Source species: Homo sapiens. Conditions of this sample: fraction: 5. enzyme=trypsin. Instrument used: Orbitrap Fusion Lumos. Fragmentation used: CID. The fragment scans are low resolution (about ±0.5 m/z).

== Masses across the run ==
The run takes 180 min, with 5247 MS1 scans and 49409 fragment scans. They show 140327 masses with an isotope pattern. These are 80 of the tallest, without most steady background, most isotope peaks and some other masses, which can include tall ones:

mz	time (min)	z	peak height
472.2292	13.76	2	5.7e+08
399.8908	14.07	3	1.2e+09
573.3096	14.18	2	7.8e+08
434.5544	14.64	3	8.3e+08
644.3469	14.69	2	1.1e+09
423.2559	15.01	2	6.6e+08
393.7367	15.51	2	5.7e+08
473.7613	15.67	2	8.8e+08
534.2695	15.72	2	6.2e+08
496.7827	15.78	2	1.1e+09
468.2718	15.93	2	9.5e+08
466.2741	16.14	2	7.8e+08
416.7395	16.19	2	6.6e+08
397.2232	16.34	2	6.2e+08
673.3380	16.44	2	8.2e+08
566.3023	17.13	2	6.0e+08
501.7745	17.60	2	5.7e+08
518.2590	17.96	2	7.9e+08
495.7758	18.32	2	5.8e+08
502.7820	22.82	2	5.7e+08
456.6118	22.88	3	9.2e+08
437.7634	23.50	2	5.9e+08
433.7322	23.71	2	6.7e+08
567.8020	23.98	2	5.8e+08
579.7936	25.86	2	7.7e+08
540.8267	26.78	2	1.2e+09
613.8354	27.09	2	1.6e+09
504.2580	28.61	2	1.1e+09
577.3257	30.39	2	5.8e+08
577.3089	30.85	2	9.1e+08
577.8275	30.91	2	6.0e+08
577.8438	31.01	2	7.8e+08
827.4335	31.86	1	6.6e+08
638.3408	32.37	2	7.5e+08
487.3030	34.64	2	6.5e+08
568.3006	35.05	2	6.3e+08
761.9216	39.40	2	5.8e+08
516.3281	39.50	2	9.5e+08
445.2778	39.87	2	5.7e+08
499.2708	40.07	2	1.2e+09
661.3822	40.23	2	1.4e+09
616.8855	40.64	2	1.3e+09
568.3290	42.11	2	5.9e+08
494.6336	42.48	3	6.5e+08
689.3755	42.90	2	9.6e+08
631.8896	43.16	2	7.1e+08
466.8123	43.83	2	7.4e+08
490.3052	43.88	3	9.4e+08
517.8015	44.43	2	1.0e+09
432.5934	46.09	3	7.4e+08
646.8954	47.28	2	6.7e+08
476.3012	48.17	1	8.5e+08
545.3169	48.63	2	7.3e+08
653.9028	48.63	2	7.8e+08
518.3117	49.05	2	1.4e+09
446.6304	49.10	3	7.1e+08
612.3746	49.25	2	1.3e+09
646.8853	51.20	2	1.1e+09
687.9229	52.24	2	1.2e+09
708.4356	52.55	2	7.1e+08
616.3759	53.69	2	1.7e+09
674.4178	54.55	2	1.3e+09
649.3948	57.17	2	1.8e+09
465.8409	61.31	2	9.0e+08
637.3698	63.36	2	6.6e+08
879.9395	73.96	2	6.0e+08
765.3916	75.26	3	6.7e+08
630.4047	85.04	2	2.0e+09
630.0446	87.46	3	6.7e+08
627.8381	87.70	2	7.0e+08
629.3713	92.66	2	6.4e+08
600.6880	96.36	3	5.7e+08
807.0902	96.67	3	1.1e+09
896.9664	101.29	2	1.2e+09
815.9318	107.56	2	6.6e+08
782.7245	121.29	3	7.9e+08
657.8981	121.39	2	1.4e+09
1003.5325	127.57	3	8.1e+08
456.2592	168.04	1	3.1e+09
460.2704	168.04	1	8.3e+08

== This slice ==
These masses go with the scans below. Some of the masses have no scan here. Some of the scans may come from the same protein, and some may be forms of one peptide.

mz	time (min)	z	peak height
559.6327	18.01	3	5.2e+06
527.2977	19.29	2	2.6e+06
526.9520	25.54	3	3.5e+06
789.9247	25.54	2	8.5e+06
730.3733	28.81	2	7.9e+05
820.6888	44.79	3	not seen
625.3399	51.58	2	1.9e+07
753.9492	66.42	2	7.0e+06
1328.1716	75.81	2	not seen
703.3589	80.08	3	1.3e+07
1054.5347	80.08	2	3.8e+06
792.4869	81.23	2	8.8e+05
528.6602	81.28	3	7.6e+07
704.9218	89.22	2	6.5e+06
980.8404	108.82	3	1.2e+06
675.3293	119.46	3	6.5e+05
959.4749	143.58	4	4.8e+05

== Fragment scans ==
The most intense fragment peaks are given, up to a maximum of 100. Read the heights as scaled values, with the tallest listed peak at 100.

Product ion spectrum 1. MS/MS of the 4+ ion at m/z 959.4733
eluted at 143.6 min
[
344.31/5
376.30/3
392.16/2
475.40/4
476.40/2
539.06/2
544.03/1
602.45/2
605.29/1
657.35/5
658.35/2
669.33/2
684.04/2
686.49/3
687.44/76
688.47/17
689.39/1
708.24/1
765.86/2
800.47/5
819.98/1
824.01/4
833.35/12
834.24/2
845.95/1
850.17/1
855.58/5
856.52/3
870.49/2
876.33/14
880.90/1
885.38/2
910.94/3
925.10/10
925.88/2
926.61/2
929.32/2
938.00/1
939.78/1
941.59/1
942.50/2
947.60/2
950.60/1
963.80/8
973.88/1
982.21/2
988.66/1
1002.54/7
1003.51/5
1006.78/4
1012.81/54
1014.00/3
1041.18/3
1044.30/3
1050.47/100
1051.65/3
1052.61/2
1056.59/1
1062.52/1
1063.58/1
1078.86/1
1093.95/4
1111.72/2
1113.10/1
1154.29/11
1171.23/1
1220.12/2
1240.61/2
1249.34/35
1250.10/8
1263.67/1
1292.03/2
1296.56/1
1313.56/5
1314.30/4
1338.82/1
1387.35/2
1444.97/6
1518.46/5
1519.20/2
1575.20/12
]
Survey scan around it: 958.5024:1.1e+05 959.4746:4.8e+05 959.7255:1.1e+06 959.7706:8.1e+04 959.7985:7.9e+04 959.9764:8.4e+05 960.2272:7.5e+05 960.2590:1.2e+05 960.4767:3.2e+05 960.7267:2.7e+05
Annotated peaks:
y1 +K(+229.16) 376.30
y2 +V 475.40
y4 +PD 687.44
y5 +I 800.47
y6 +F 947.60
y19(3+) 824.01
b15(2+) 1002.54
b20(2+) 1249.34
b21(2+) +E 1313.56
b22(2+) +F 1387.35
b23(2+) +D 1444.97
b25(2+) or y25-H2O(2+) 1575.20
y4+i 688.47
Match: (+229.16)-NLNPDASYVYYC(+57.02)ANETVHGVEFDFIPDVK(+229.16)
P(correct): 99%
Protein: Phosphoserine aminotransferase (PSAT1, Q9Y617)

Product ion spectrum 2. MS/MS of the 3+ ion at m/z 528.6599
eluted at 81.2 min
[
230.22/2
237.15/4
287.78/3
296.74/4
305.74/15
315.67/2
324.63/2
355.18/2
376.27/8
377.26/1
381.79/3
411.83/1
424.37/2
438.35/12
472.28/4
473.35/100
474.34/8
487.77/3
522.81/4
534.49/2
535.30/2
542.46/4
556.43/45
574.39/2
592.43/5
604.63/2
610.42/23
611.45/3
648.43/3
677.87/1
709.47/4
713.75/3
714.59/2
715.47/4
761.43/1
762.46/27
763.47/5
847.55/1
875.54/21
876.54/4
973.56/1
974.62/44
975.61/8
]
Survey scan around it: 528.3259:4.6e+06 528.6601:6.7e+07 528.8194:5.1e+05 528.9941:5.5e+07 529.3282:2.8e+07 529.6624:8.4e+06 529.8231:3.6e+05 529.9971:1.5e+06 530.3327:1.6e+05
Annotated peaks:
y1 +K(+229.16) 376.27
y2 +P 473.35
y2(2+) 237.15
y3 +H 610.42
y3(2+) 305.74
y4 +V 709.47
y4(2+) 355.18
b3 +(+229.16)-FGT 535.30
b4 +I 648.43
b5 +N 762.46
b5(2+) 381.79
b6 +I 875.54
b6(2+) 438.35
b7 +V 974.62
b7(2+) 487.77
b8(2+) +H 556.43
y3-H2O 592.43
prec-H2O(3+) 522.81
y2+i 474.34
y3+i 611.45
b5+i 763.47
b6+i 876.54
b7+i 975.61
Match: (+229.16)-FGTINIVHPK(+229.16)
P(correct): 99%
Protein: Phosphoserine aminotransferase (PSAT1, Q9Y617)

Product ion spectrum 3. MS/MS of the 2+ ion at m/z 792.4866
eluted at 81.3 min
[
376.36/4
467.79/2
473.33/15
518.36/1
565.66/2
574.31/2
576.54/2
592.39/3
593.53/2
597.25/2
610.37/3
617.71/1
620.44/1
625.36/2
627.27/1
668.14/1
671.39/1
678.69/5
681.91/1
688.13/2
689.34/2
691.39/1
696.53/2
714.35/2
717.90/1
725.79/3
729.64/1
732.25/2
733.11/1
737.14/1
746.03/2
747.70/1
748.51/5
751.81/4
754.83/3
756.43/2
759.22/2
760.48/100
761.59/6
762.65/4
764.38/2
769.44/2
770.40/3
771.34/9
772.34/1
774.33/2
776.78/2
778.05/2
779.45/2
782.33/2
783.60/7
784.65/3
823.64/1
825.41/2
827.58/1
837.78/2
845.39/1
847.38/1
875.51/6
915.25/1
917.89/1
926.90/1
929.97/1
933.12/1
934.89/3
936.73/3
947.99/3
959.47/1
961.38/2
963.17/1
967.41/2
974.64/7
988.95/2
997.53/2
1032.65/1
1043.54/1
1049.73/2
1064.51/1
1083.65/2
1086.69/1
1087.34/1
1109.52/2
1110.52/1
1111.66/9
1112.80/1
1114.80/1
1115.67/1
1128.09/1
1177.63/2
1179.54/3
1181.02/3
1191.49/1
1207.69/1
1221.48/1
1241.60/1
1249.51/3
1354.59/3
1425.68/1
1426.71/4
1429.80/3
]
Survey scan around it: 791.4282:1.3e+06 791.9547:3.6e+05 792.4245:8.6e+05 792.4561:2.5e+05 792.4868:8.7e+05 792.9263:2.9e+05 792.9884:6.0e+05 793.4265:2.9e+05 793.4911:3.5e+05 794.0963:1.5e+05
The same neutral mass as scan 2, in a different charge state and at about the same time. Recurring here: scan 2's b6, b7, y1, y2 and y3.
Annotated peaks:
y1 +K(+229.16) 376.36
y2 +P 473.33
y3 +H 610.37
y6 +NIV 936.73
y7 +I 1049.73
b6 875.51
b7 +V 974.64
b8 +H 1111.66
y3-H2O 592.39
a8 1083.65
prec-H2O(2+) 783.60
b8+i 1112.80
Match: (+229.16)-FGTINIVHPK(+229.16)
P(correct): 90%
Protein: Phosphoserine aminotransferase (PSAT1, Q9Y617)

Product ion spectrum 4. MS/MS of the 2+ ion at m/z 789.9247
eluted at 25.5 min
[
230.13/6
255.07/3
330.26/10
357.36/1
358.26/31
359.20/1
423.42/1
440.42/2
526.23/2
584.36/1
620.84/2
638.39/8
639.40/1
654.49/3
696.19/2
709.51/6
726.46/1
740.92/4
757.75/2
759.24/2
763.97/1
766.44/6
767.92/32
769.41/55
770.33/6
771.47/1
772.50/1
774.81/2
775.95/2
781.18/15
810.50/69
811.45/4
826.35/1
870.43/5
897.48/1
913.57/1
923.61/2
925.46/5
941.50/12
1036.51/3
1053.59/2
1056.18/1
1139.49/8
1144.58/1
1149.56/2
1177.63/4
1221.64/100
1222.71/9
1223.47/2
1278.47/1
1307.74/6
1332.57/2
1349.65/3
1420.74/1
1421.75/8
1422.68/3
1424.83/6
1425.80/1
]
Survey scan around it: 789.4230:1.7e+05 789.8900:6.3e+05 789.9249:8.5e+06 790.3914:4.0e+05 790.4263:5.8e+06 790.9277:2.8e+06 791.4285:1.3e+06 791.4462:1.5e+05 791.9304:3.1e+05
Annotated peaks:
y4 440.42
y6 +PT 638.39
y7 +A 709.51
y8 +T 810.50
y9 +D 925.46
y10 +Q 1053.59
y12 +PA 1221.64
b1 +(+229.16)-Q 358.26
b4 +PAQ 654.49
b5 +D 769.41
b6 +T 870.43
b7 +A 941.50
b9 +PT 1139.49
b11 +PA 1307.74
y2-NH3 255.07
y10-NH3 1036.51
b7-H2O 923.61
a1 330.26
prec-H2O(2+) 781.18
b1+i 359.20
y6+i 639.40
b5+i 770.33
y8+i 811.45
y12+i 1222.71
Match: (+229.16)-QPAQDTAPTPAPR
P(correct): 99%
Protein: EH domain-binding protein 1-like protein 1 (EHBP1L1, Q8N3D4)

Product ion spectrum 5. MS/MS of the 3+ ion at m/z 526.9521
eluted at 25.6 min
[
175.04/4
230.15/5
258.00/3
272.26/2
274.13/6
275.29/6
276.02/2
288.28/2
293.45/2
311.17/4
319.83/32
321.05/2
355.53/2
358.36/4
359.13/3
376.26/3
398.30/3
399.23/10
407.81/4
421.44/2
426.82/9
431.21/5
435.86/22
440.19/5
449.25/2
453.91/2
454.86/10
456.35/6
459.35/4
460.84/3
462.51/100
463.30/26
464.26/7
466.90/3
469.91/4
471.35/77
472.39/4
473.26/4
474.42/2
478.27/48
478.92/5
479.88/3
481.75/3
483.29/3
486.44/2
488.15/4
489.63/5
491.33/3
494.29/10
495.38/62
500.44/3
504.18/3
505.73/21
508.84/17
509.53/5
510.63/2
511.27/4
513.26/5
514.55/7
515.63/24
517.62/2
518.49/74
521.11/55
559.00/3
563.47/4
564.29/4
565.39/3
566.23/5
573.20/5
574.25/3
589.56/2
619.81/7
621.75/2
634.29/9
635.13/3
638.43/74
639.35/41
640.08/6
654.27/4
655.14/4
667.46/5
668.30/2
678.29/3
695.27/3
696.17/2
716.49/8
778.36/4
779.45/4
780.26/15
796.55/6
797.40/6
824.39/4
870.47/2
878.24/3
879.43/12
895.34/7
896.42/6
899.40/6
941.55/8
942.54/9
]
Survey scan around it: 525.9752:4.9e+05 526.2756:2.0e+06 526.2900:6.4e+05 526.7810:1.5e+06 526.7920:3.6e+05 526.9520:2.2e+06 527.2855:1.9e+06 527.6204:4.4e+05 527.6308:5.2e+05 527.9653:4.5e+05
Same neutral mass as scan 4, at another charge and at about the same time. Shared peaks include that scan's b1, b6, b7 and y6.
Annotated peaks:
y2 +PR 272.26
y6 638.43
y6(2+) 319.83
b1 +(+229.16)-Q 358.36
b6 870.47
b6(2+) 435.86
b7 +A 941.55
b7(2+) 471.35
y10-H2O(2+) 518.49
b6-H2O(2+) 426.82
b7-H2O(2+) 462.51
prec-H2O(3+) 521.11
y6+i 639.35
Match: (+229.16)-QPAQDTAPTPAPR
P(correct): 90%
Protein: EH domain-binding protein 1-like protein 1 (EHBP1L1, Q8N3D4)

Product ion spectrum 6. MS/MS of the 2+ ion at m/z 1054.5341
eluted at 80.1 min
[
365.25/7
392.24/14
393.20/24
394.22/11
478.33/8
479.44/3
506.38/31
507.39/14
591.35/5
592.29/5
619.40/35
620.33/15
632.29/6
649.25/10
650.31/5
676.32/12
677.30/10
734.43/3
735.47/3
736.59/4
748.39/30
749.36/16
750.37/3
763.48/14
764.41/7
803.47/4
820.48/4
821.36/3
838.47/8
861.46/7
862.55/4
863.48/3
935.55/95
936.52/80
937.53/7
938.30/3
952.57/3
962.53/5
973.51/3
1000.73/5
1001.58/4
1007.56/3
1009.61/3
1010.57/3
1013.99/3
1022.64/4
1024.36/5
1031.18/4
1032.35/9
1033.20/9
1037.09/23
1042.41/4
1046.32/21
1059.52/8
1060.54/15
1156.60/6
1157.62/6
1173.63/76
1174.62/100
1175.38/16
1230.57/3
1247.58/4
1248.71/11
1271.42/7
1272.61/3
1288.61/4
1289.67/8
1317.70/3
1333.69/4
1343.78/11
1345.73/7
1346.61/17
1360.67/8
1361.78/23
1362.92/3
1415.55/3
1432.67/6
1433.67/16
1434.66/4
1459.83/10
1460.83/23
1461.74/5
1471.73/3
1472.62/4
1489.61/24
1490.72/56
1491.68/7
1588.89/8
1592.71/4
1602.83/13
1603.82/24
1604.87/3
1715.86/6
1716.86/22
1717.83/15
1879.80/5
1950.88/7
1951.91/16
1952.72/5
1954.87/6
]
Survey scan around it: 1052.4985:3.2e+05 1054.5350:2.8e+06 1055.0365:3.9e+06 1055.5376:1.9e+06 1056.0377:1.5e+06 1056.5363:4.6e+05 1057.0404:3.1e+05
Annotated peaks:
y3 +GC(+57.02)R 392.24
y5 +QE 649.25
y6 +V 748.39
y7 +I 861.46
y8 +T 962.53
y9 +P 1059.52
y10 +N 1173.63
y11 +D 1288.61
y12 +G 1345.73
y13 +S 1432.67
y14 +G 1489.61
y15 +I 1602.83
y16 +L 1715.86
b1 +(+229.16)-Y 393.20
b2 +L 506.38
b3 +I 619.40
b4 +G 676.32
b5 +S 763.48
b6 +G 820.48
b7 +D 935.55
b10 +NPT 1247.58
b11 +I 1360.67
b12 +V 1459.83
b14 +QE 1716.86
y5-NH3 632.29
y10-NH3 1156.60
y13-NH3 1415.55
y14-H2O 1471.73
y14-NH3 1472.62
b6-NH3 803.47
b10-NH3 1230.57
b11-NH3 1343.78
a1 365.25
a2 478.33
a3 591.35
a5 735.47
prec-NH3(2+) 1046.32
b2+i 507.39
b3+i 620.33
y5+i 650.31
y6+i 749.36
b5+i 764.41
y7+i 862.55
b14+i 1717.83
Match: (+229.16)-YLIGSGDNPTIVQEGC(+57.02)R
P(correct): 99%
Protein: Ankyrin repeat and LEM domain-containing protein 2 (ANKLE2, Q86XL3)

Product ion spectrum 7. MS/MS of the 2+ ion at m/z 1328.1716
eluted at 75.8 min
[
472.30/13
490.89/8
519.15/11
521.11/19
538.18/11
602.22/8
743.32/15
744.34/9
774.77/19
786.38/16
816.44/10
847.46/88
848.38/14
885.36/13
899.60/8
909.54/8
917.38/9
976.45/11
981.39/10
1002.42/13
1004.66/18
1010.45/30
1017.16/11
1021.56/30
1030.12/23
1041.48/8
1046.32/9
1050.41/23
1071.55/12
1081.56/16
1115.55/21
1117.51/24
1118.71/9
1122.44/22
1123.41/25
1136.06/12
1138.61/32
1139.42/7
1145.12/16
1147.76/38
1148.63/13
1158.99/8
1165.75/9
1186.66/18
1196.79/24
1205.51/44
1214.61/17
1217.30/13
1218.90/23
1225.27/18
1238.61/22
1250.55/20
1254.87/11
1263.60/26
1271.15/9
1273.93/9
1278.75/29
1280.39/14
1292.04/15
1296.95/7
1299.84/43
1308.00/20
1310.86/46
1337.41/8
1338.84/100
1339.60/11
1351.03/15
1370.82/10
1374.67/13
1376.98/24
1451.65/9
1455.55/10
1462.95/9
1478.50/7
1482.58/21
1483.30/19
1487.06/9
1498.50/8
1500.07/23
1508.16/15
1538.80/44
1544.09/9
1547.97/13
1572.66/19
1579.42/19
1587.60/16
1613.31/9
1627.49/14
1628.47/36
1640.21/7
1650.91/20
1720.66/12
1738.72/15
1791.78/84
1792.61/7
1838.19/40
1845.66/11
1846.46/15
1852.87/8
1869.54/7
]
Annotated peaks:
y9 743.32
y12 +QVA 1041.48
y15 +PEA 1338.84
y16 +L 1451.65
y17 +S 1538.80
y19 +EA 1738.72
b6 816.44
b7 +T 917.38
b9 +EA 1117.51
b7-H2O 899.60
b10-H2O 1186.66
b11-H2O 1299.84
b9+i 1118.71
Match: (+229.16)-EAEGSLTEASLPEAQVASGAGAGAPR
P(correct): 90%
Protein: EH domain-binding protein 1-like protein 1 (EHBP1L1, Q8N3D4)

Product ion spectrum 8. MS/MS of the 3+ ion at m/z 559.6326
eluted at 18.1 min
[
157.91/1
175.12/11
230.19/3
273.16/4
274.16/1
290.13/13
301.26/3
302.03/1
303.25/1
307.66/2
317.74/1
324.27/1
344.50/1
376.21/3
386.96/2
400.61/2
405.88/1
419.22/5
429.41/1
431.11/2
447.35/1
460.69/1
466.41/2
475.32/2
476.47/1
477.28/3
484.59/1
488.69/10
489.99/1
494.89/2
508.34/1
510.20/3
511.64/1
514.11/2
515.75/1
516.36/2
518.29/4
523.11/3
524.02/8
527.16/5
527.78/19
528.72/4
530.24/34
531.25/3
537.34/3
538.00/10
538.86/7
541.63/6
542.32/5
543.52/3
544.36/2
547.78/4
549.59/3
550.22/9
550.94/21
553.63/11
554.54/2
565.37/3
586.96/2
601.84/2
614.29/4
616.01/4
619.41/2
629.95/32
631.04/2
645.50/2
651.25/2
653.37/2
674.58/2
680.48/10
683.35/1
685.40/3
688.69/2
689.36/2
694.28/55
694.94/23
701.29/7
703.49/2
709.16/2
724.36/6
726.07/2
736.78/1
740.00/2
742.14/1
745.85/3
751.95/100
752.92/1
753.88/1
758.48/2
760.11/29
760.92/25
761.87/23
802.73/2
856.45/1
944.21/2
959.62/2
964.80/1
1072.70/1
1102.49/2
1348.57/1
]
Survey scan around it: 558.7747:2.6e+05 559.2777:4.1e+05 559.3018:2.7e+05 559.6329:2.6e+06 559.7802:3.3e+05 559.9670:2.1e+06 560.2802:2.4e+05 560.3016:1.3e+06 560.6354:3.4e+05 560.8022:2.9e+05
Annotated peaks:
y1 +R 175.12
y2 +D 290.13
y3 +E 419.22
y5 +AE 619.41
y6(2+) +K(+229.16) 488.69
y8(2+) +PE 601.84
y9(2+) +S 645.50
b1 +(+229.16)-A 301.26
b3 +SS 475.32
b5 +PE 701.29
b6(2+) +K(+229.16) 530.24
b7(2+) +A 565.37
b8(2+) +E 629.95
b9(2+) +E 694.28
b10(2+) +D 751.95
b9-H2O(2+) 685.40
Match: (+229.16)-ASSPEK(+229.16)AEEDR
P(correct): 99%
Protein: EH domain-binding protein 1-like protein 1 (EHBP1L1, Q8N3D4)

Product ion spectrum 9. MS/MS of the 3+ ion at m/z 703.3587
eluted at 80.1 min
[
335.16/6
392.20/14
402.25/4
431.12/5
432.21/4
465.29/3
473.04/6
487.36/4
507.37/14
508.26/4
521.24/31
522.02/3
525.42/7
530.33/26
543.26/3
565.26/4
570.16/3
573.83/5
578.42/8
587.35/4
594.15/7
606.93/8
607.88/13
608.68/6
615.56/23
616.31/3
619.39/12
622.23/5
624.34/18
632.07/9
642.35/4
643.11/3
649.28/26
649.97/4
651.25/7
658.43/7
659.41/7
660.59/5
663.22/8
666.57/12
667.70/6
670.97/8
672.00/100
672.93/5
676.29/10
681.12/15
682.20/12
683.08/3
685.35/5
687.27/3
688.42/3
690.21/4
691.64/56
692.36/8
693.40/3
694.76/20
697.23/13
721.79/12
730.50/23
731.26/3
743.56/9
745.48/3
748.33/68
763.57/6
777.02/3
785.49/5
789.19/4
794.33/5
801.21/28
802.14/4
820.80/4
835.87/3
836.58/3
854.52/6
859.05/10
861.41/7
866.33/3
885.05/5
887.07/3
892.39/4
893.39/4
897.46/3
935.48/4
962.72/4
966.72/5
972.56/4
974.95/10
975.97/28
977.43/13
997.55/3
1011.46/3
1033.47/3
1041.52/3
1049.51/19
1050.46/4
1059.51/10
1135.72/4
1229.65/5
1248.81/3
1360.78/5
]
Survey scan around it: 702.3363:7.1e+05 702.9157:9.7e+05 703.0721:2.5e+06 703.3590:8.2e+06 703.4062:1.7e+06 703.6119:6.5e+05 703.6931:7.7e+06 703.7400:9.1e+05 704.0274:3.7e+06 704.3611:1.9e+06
Same neutral mass as scan 6, at another charge and at about the same time. Shared peaks include that scan's b5, b7, b11, y3, y5, y6, y7 and y9.
Annotated peaks:
y2 +C(+57.02)R 335.16
y3 +G 392.20
y4 +E 521.24
y5 +Q 649.28
y6 +V 748.33
y7 +I 861.41
y9 +PT 1059.51
y9(2+) 530.33
y10(2+) +N 587.35
b3 +(+229.16)-YLI 619.39
b4 +G 676.29
b5 +S 763.57
b7 +GD 935.48
b8 +N 1049.51
b9(2+) +P 573.83
b10(2+) +T 624.34
b11 +I 1360.78
b11(2+) 681.12
b12(2+) +V 730.50
b4-H2O 658.43
b10-H2O 1229.65
b10-H2O(2+) 615.56
b11-H2O(2+) 672.00
b8+i 1050.46
Match: (+229.16)-YLIGSGDNPTIVQEGC(+57.02)R
P(correct): 99%
Protein: Ankyrin repeat and LEM domain-containing protein 2 (ANKLE2, Q86XL3)

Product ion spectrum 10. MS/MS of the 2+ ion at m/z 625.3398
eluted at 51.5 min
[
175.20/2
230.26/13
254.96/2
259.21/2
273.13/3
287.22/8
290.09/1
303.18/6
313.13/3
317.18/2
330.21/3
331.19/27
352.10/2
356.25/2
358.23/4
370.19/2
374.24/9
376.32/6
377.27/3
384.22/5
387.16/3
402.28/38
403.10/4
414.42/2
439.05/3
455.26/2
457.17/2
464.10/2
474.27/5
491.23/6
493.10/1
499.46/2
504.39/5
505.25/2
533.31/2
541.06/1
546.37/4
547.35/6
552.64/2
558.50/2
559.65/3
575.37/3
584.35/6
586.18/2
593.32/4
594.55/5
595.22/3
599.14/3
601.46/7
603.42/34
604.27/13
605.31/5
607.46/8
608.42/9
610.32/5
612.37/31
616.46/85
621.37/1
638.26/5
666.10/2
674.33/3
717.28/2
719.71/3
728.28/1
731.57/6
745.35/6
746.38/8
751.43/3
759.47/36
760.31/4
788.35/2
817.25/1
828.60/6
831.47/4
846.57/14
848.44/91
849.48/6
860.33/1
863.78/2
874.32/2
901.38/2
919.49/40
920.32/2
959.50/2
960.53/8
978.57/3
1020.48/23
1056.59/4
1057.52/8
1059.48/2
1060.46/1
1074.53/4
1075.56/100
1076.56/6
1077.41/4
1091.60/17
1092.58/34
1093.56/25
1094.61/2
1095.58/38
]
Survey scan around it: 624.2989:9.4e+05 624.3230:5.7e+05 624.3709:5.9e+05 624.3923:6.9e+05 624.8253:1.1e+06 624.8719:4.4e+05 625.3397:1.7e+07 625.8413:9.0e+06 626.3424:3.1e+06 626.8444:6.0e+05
Annotated peaks:
y4 491.23
y5 +F 638.26
y6 +L 751.43
y7 +P 848.44
y8 +A 919.49
b1 +(+229.16)-T 331.19
b2 +A 402.28
b3 +P 499.46
b4 +L 612.37
b5 +F 759.47
b6 +S 846.57
b7 +N 960.53
b8 +D 1075.56
y2-NH3 273.13
y3-NH3 387.16
y4-NH3 474.27
y7-NH3 831.47
b2-H2O 384.22
b8-H2O 1057.52
a1 303.18
a2 374.24
prec-H2O(2+) 616.46
b2+i 403.10
b5+i 760.31
y7+i 849.48
y8+i 920.32
b8+i 1076.56
Match: (+229.16)-TAPLFSNDR
P(correct): 99%
Protein: Ankyrin repeat and LEM domain-containing protein 2 (ANKLE2, Q86XL3)

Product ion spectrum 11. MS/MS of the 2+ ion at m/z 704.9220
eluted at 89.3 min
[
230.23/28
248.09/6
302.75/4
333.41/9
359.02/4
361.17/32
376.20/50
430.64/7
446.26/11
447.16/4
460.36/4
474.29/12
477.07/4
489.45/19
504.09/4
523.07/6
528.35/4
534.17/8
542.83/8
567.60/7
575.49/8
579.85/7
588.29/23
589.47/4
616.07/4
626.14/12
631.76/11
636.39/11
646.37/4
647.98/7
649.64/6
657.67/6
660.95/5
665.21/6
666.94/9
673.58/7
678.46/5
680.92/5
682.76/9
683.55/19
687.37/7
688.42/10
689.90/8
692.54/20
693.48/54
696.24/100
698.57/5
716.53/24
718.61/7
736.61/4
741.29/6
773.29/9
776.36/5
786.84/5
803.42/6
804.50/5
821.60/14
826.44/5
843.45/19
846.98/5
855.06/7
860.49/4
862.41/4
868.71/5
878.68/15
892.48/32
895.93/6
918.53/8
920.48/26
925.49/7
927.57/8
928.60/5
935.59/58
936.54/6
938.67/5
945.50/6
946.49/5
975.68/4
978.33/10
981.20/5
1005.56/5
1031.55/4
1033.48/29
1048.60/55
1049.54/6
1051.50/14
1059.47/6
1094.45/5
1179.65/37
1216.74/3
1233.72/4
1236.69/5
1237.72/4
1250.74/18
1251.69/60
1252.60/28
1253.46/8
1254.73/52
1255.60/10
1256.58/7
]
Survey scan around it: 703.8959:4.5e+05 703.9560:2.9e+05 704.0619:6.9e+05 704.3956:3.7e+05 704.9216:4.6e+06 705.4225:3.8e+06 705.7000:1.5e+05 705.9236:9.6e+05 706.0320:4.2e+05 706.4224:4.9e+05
Annotated peaks:
y1 +K(+229.16) 376.20
y2 +L 489.45
y3 +F 636.39
y4 +G 693.48
y5 +Q 821.60
y6 +N 935.59
y7 +L 1048.60
b1 +(+229.16)-M 361.17
b2 +L 474.29
b3 +N 588.29
b4 +Q 716.53
b5 +G 773.29
b6 +F 920.48
b7 +L 1033.48
y6-NH3 918.53
a2 446.26
a4 688.42
a7 1005.56
prec-H2O(2+) 696.24
b3+i 589.47
y6+i 936.54
y7+i 1049.54
Match: (+229.16)-MLNQGFLK(+229.16)
P(correct): 99%
Protein: F-box only protein 28 (FBXO28, Q9NVF7)

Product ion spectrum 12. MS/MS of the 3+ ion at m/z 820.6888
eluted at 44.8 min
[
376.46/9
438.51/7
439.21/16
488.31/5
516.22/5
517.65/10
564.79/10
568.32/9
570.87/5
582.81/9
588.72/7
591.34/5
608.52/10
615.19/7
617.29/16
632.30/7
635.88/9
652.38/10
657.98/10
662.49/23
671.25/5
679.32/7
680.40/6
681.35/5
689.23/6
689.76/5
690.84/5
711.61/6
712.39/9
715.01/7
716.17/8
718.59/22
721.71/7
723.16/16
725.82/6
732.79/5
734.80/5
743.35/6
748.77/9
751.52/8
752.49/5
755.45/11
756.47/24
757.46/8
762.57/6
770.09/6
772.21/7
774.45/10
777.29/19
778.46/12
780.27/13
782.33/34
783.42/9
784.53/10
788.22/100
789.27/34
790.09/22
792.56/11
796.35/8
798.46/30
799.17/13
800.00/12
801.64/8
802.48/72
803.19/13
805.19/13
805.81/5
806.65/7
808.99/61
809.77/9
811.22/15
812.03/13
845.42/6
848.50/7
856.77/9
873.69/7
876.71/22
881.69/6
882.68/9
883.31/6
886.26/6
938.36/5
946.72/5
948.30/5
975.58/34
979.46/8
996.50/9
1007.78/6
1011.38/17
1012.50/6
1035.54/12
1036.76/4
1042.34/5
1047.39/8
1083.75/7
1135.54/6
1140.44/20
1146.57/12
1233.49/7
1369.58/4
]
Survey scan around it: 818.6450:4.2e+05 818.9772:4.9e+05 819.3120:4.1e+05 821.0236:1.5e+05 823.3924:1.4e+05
Annotated peaks:
y3 +S(+79.97)PR 439.21
y4 +E 568.32
y6 +NE 811.22
y8 +GQ 996.50
y10 +GS 1140.44
y10(2+) 570.87
y12(2+) +SS 657.98
y13(2+) +N 715.01
y14(2+) +G 743.35
b4 718.59
b7 +SAV 975.58
b9 +GN 1146.57
b10 +S 1233.49
b10(2+) 617.29
b16(2+) 882.68
b18(2+) +EE 1011.38
y5-H2O 679.32
y8-NH3 979.46
prec-H3PO4(3+) 788.22
Match: (+229.16)-EVMESAVGNSSGSGQNEES(+79.97)PR
P(correct): 99%
Protein: F-box only protein 28 (FBXO28, Q9NVF7)

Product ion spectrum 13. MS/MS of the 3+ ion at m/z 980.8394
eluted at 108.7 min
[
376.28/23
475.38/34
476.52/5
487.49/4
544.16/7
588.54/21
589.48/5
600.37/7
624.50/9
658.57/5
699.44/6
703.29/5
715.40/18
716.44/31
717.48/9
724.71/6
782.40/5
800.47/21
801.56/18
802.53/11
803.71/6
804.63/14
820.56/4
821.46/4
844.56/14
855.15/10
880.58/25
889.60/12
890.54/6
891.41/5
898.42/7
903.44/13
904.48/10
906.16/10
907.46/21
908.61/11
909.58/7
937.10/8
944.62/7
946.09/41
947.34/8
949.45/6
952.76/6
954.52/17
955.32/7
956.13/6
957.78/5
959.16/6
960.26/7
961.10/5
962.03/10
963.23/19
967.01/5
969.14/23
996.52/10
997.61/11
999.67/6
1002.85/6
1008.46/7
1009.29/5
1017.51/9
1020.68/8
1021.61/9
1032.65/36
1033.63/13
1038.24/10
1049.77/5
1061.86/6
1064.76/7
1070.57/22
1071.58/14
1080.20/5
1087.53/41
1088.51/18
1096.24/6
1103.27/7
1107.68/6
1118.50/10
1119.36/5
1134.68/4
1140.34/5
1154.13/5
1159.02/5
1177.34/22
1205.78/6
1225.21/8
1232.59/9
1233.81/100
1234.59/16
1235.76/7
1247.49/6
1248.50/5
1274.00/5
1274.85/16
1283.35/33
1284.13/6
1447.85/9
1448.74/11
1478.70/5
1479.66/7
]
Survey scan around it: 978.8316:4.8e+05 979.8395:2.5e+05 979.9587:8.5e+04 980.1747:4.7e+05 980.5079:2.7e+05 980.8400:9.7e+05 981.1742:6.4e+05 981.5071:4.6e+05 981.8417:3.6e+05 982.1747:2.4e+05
Annotated peaks:
y1 +K(+229.16) 376.28
y2 +V 475.38
y3 +I 588.54
y4 +Q 716.44
y5 +Q 844.56
y7 +ST 1032.65
b4 703.29
b6 +AE 903.44
b8 +AI 1087.53
b9(2+) +C(+57.02) 624.50
b11 +SL 1447.85
b12(2+) +C(+57.02) 804.63
b13(2+) +T 855.15
b14(2+) +S 898.42
b20(2+) 1233.81
b21(2+) +V 1283.35
y4-NH3 699.44
b8-NH3 1070.57
b11-H2O(2+) 715.40
b14-H2O(2+) 889.60
b15-H2O(2+) 946.09
y19(2+) or b19(2+) 1177.34
y2+i 476.52
y3+i 589.48
y4+i 717.48
b6+i 904.48
y7+i 1033.63
b8-NH3+i 1071.58
b8+i 1088.51
Match: (+229.16)-TQEDAEAIC(+57.02)SLC(+57.02)TSLSTQQIVK(+229.16)
P(correct): 99%
Protein: Unconventional myosin-Vb (MYO5B, Q9ULV0)

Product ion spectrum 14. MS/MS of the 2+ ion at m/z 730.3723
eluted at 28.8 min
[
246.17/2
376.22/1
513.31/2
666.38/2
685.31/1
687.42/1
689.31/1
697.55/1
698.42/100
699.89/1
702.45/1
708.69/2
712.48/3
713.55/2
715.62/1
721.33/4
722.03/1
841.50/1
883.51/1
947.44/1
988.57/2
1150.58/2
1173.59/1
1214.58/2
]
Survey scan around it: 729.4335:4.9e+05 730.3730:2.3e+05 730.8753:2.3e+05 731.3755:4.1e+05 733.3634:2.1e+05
Annotated peaks:
y2 +AR 246.17
b3 +(+229.16)-GPE 513.31
b7 841.50
b10 +M(+15.99)PE 1214.58
prec-H2O(2+) 721.33
Match: (+229.16)-GPEATGVM(+15.99)PEAR
P(correct): 90%
Protein: EH domain-binding protein 1-like protein 1 (EHBP1L1, Q8N3D4)

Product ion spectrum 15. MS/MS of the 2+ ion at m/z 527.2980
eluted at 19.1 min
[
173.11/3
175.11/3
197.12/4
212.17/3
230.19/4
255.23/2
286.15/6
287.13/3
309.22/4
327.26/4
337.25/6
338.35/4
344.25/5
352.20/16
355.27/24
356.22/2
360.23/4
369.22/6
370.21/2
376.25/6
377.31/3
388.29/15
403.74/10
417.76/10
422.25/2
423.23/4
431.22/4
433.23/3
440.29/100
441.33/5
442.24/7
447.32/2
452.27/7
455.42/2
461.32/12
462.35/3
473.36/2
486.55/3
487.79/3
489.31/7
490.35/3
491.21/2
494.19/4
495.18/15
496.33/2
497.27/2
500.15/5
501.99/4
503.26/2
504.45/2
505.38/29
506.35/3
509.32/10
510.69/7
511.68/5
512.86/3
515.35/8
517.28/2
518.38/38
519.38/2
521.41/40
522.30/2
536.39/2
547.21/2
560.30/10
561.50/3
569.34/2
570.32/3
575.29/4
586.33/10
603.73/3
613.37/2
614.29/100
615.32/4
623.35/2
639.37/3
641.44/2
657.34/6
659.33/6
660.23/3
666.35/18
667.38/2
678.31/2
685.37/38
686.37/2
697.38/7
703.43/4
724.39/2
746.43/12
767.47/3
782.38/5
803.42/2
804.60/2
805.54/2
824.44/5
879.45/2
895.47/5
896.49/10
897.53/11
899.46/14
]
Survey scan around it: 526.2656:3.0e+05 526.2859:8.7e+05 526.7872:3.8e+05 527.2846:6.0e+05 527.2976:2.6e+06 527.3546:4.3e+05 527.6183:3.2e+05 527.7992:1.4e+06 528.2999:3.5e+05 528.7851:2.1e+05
Annotated peaks:
y1 +R 175.11
y3 +PP 369.22
y4 +A 440.29
y6 +PE 666.35
y7 +T 767.47
b2 +(+229.16)-GT 388.29
b4 +PE 614.29
b5 +A 685.37
b6 +P 782.38
b7 +P 879.45
y3-NH3 352.20
y4-NH3 423.23
a2 360.23
a4 586.33
prec-H2O(2+) 518.38
y4+i 441.33
b4+i 615.32
b5+i 686.37
Match: (+229.16)-GTPEAPPR
P(correct): 99%
Protein: EH domain-binding protein 1-like protein 1 (EHBP1L1, Q8N3D4)

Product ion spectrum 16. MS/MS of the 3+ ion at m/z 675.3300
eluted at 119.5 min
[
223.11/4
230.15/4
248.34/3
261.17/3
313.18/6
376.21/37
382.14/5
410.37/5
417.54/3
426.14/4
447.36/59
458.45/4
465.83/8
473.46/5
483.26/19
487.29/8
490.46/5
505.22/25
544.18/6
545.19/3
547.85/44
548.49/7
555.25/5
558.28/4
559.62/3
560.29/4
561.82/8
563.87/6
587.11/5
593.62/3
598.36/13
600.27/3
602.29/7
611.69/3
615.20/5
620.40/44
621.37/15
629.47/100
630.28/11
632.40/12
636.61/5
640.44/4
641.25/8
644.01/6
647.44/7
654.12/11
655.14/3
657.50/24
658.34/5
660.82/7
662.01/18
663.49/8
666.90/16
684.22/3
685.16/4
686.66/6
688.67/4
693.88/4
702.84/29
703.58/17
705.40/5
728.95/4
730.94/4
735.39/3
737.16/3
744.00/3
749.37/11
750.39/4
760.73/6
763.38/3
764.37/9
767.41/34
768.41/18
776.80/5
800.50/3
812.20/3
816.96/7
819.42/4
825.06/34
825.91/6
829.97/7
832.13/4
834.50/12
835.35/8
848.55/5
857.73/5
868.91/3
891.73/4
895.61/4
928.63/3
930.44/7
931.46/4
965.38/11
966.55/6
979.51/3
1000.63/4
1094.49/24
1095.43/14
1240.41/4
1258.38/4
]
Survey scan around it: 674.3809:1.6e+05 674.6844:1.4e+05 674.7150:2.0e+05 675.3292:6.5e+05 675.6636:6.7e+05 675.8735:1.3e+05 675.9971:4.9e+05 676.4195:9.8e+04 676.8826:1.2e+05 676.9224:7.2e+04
Annotated peaks:
y1 +K(+229.16) 376.21
y2 +E 505.22
y3 +D 620.40
y4 +F 767.41
y5 +Y 930.44
b4 632.40
b5 +M 763.38
b6 +A 834.50
b7 +M 965.38
b7(2+) 483.26
b8 +E 1094.49
b8(2+) 547.85
b9(2+) +Y 629.47
b10(2+) +F 702.84
b12(2+) +DE 825.06
y4-H2O 749.37
y3+i 621.37
y4+i 768.41
y5+i 931.46
b7+i 966.55
b8+i 1095.43
Match: (+229.16)-DISSMAMEYFDEK(+229.16)
P(correct): 99%
Protein: F-box only protein 28 (FBXO28, Q9NVF7)

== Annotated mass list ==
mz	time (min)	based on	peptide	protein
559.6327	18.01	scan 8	(+229.16)-ASSPEK(+229.16)AEEDR	EHBP1L1
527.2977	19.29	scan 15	(+229.16)-GTPEAPPR	EHBP1L1
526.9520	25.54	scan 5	(+229.16)-QPAQDTAPTPAPR	EHBP1L1
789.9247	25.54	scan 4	(+229.16)-QPAQDTAPTPAPR	EHBP1L1
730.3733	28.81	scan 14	(+229.16)-GPEATGVM(+15.99)PEAR	EHBP1L1
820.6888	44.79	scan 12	(+229.16)-EVMESAVGNSSGSGQNEES(+79.97)PR	FBXO28
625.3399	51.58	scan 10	(+229.16)-TAPLFSNDR	ANKLE2
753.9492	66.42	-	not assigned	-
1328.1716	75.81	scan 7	(+229.16)-EAEGSLTEASLPEAQVASGAGAGAPR	EHBP1L1
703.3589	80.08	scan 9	(+229.16)-YLIGSGDNPTIVQEGC(+57.02)R	ANKLE2
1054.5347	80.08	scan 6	(+229.16)-YLIGSGDNPTIVQEGC(+57.02)R	ANKLE2
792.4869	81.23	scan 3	(+229.16)-FGTINIVHPK(+229.16)	PSAT1
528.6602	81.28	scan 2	(+229.16)-FGTINIVHPK(+229.16)	PSAT1
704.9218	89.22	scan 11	(+229.16)-MLNQGFLK(+229.16)	FBXO28
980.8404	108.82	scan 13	(+229.16)-TQEDAEAIC(+57.02)SLC(+57.02)TSLSTQQIVK(+229.16)	MYO5B
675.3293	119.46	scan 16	(+229.16)-DISSMAMEYFDEK(+229.16)	FBXO28
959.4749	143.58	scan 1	(+229.16)-NLNPDASYVYYC(+57.02)ANETVHGVEFDFIPDVK(+229.16)	PSAT1

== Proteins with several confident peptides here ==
- Scans 1, 2 and 3: 2 peptides of Phosphoserine aminotransferase (PSAT1, Q9Y617). These scans cover residues 118-127 and 141-169 of its 370 residues.
- Scans 4, 5, 7, 8, 14 and 15: 5 peptides of EH domain-binding protein 1-like protein 1 (EHBP1L1, Q8N3D4). These scans cover residues 293-305, 439-450, 453-460 and 989-1025 of its 1523 residues.
- Scans 6, 9 and 10: 2 peptides of Ankyrin repeat and LEM domain-containing protein 2 (ANKLE2, Q86XL3). These scans cover residues 272-280 and 335-351 of its 938 residues.
- Scans 11, 12 and 16: 3 peptides of F-box only protein 28 (FBXO28, Q9NVF7). These scans cover residues 101-108, 202-214 and 326-346 of its 368 residues.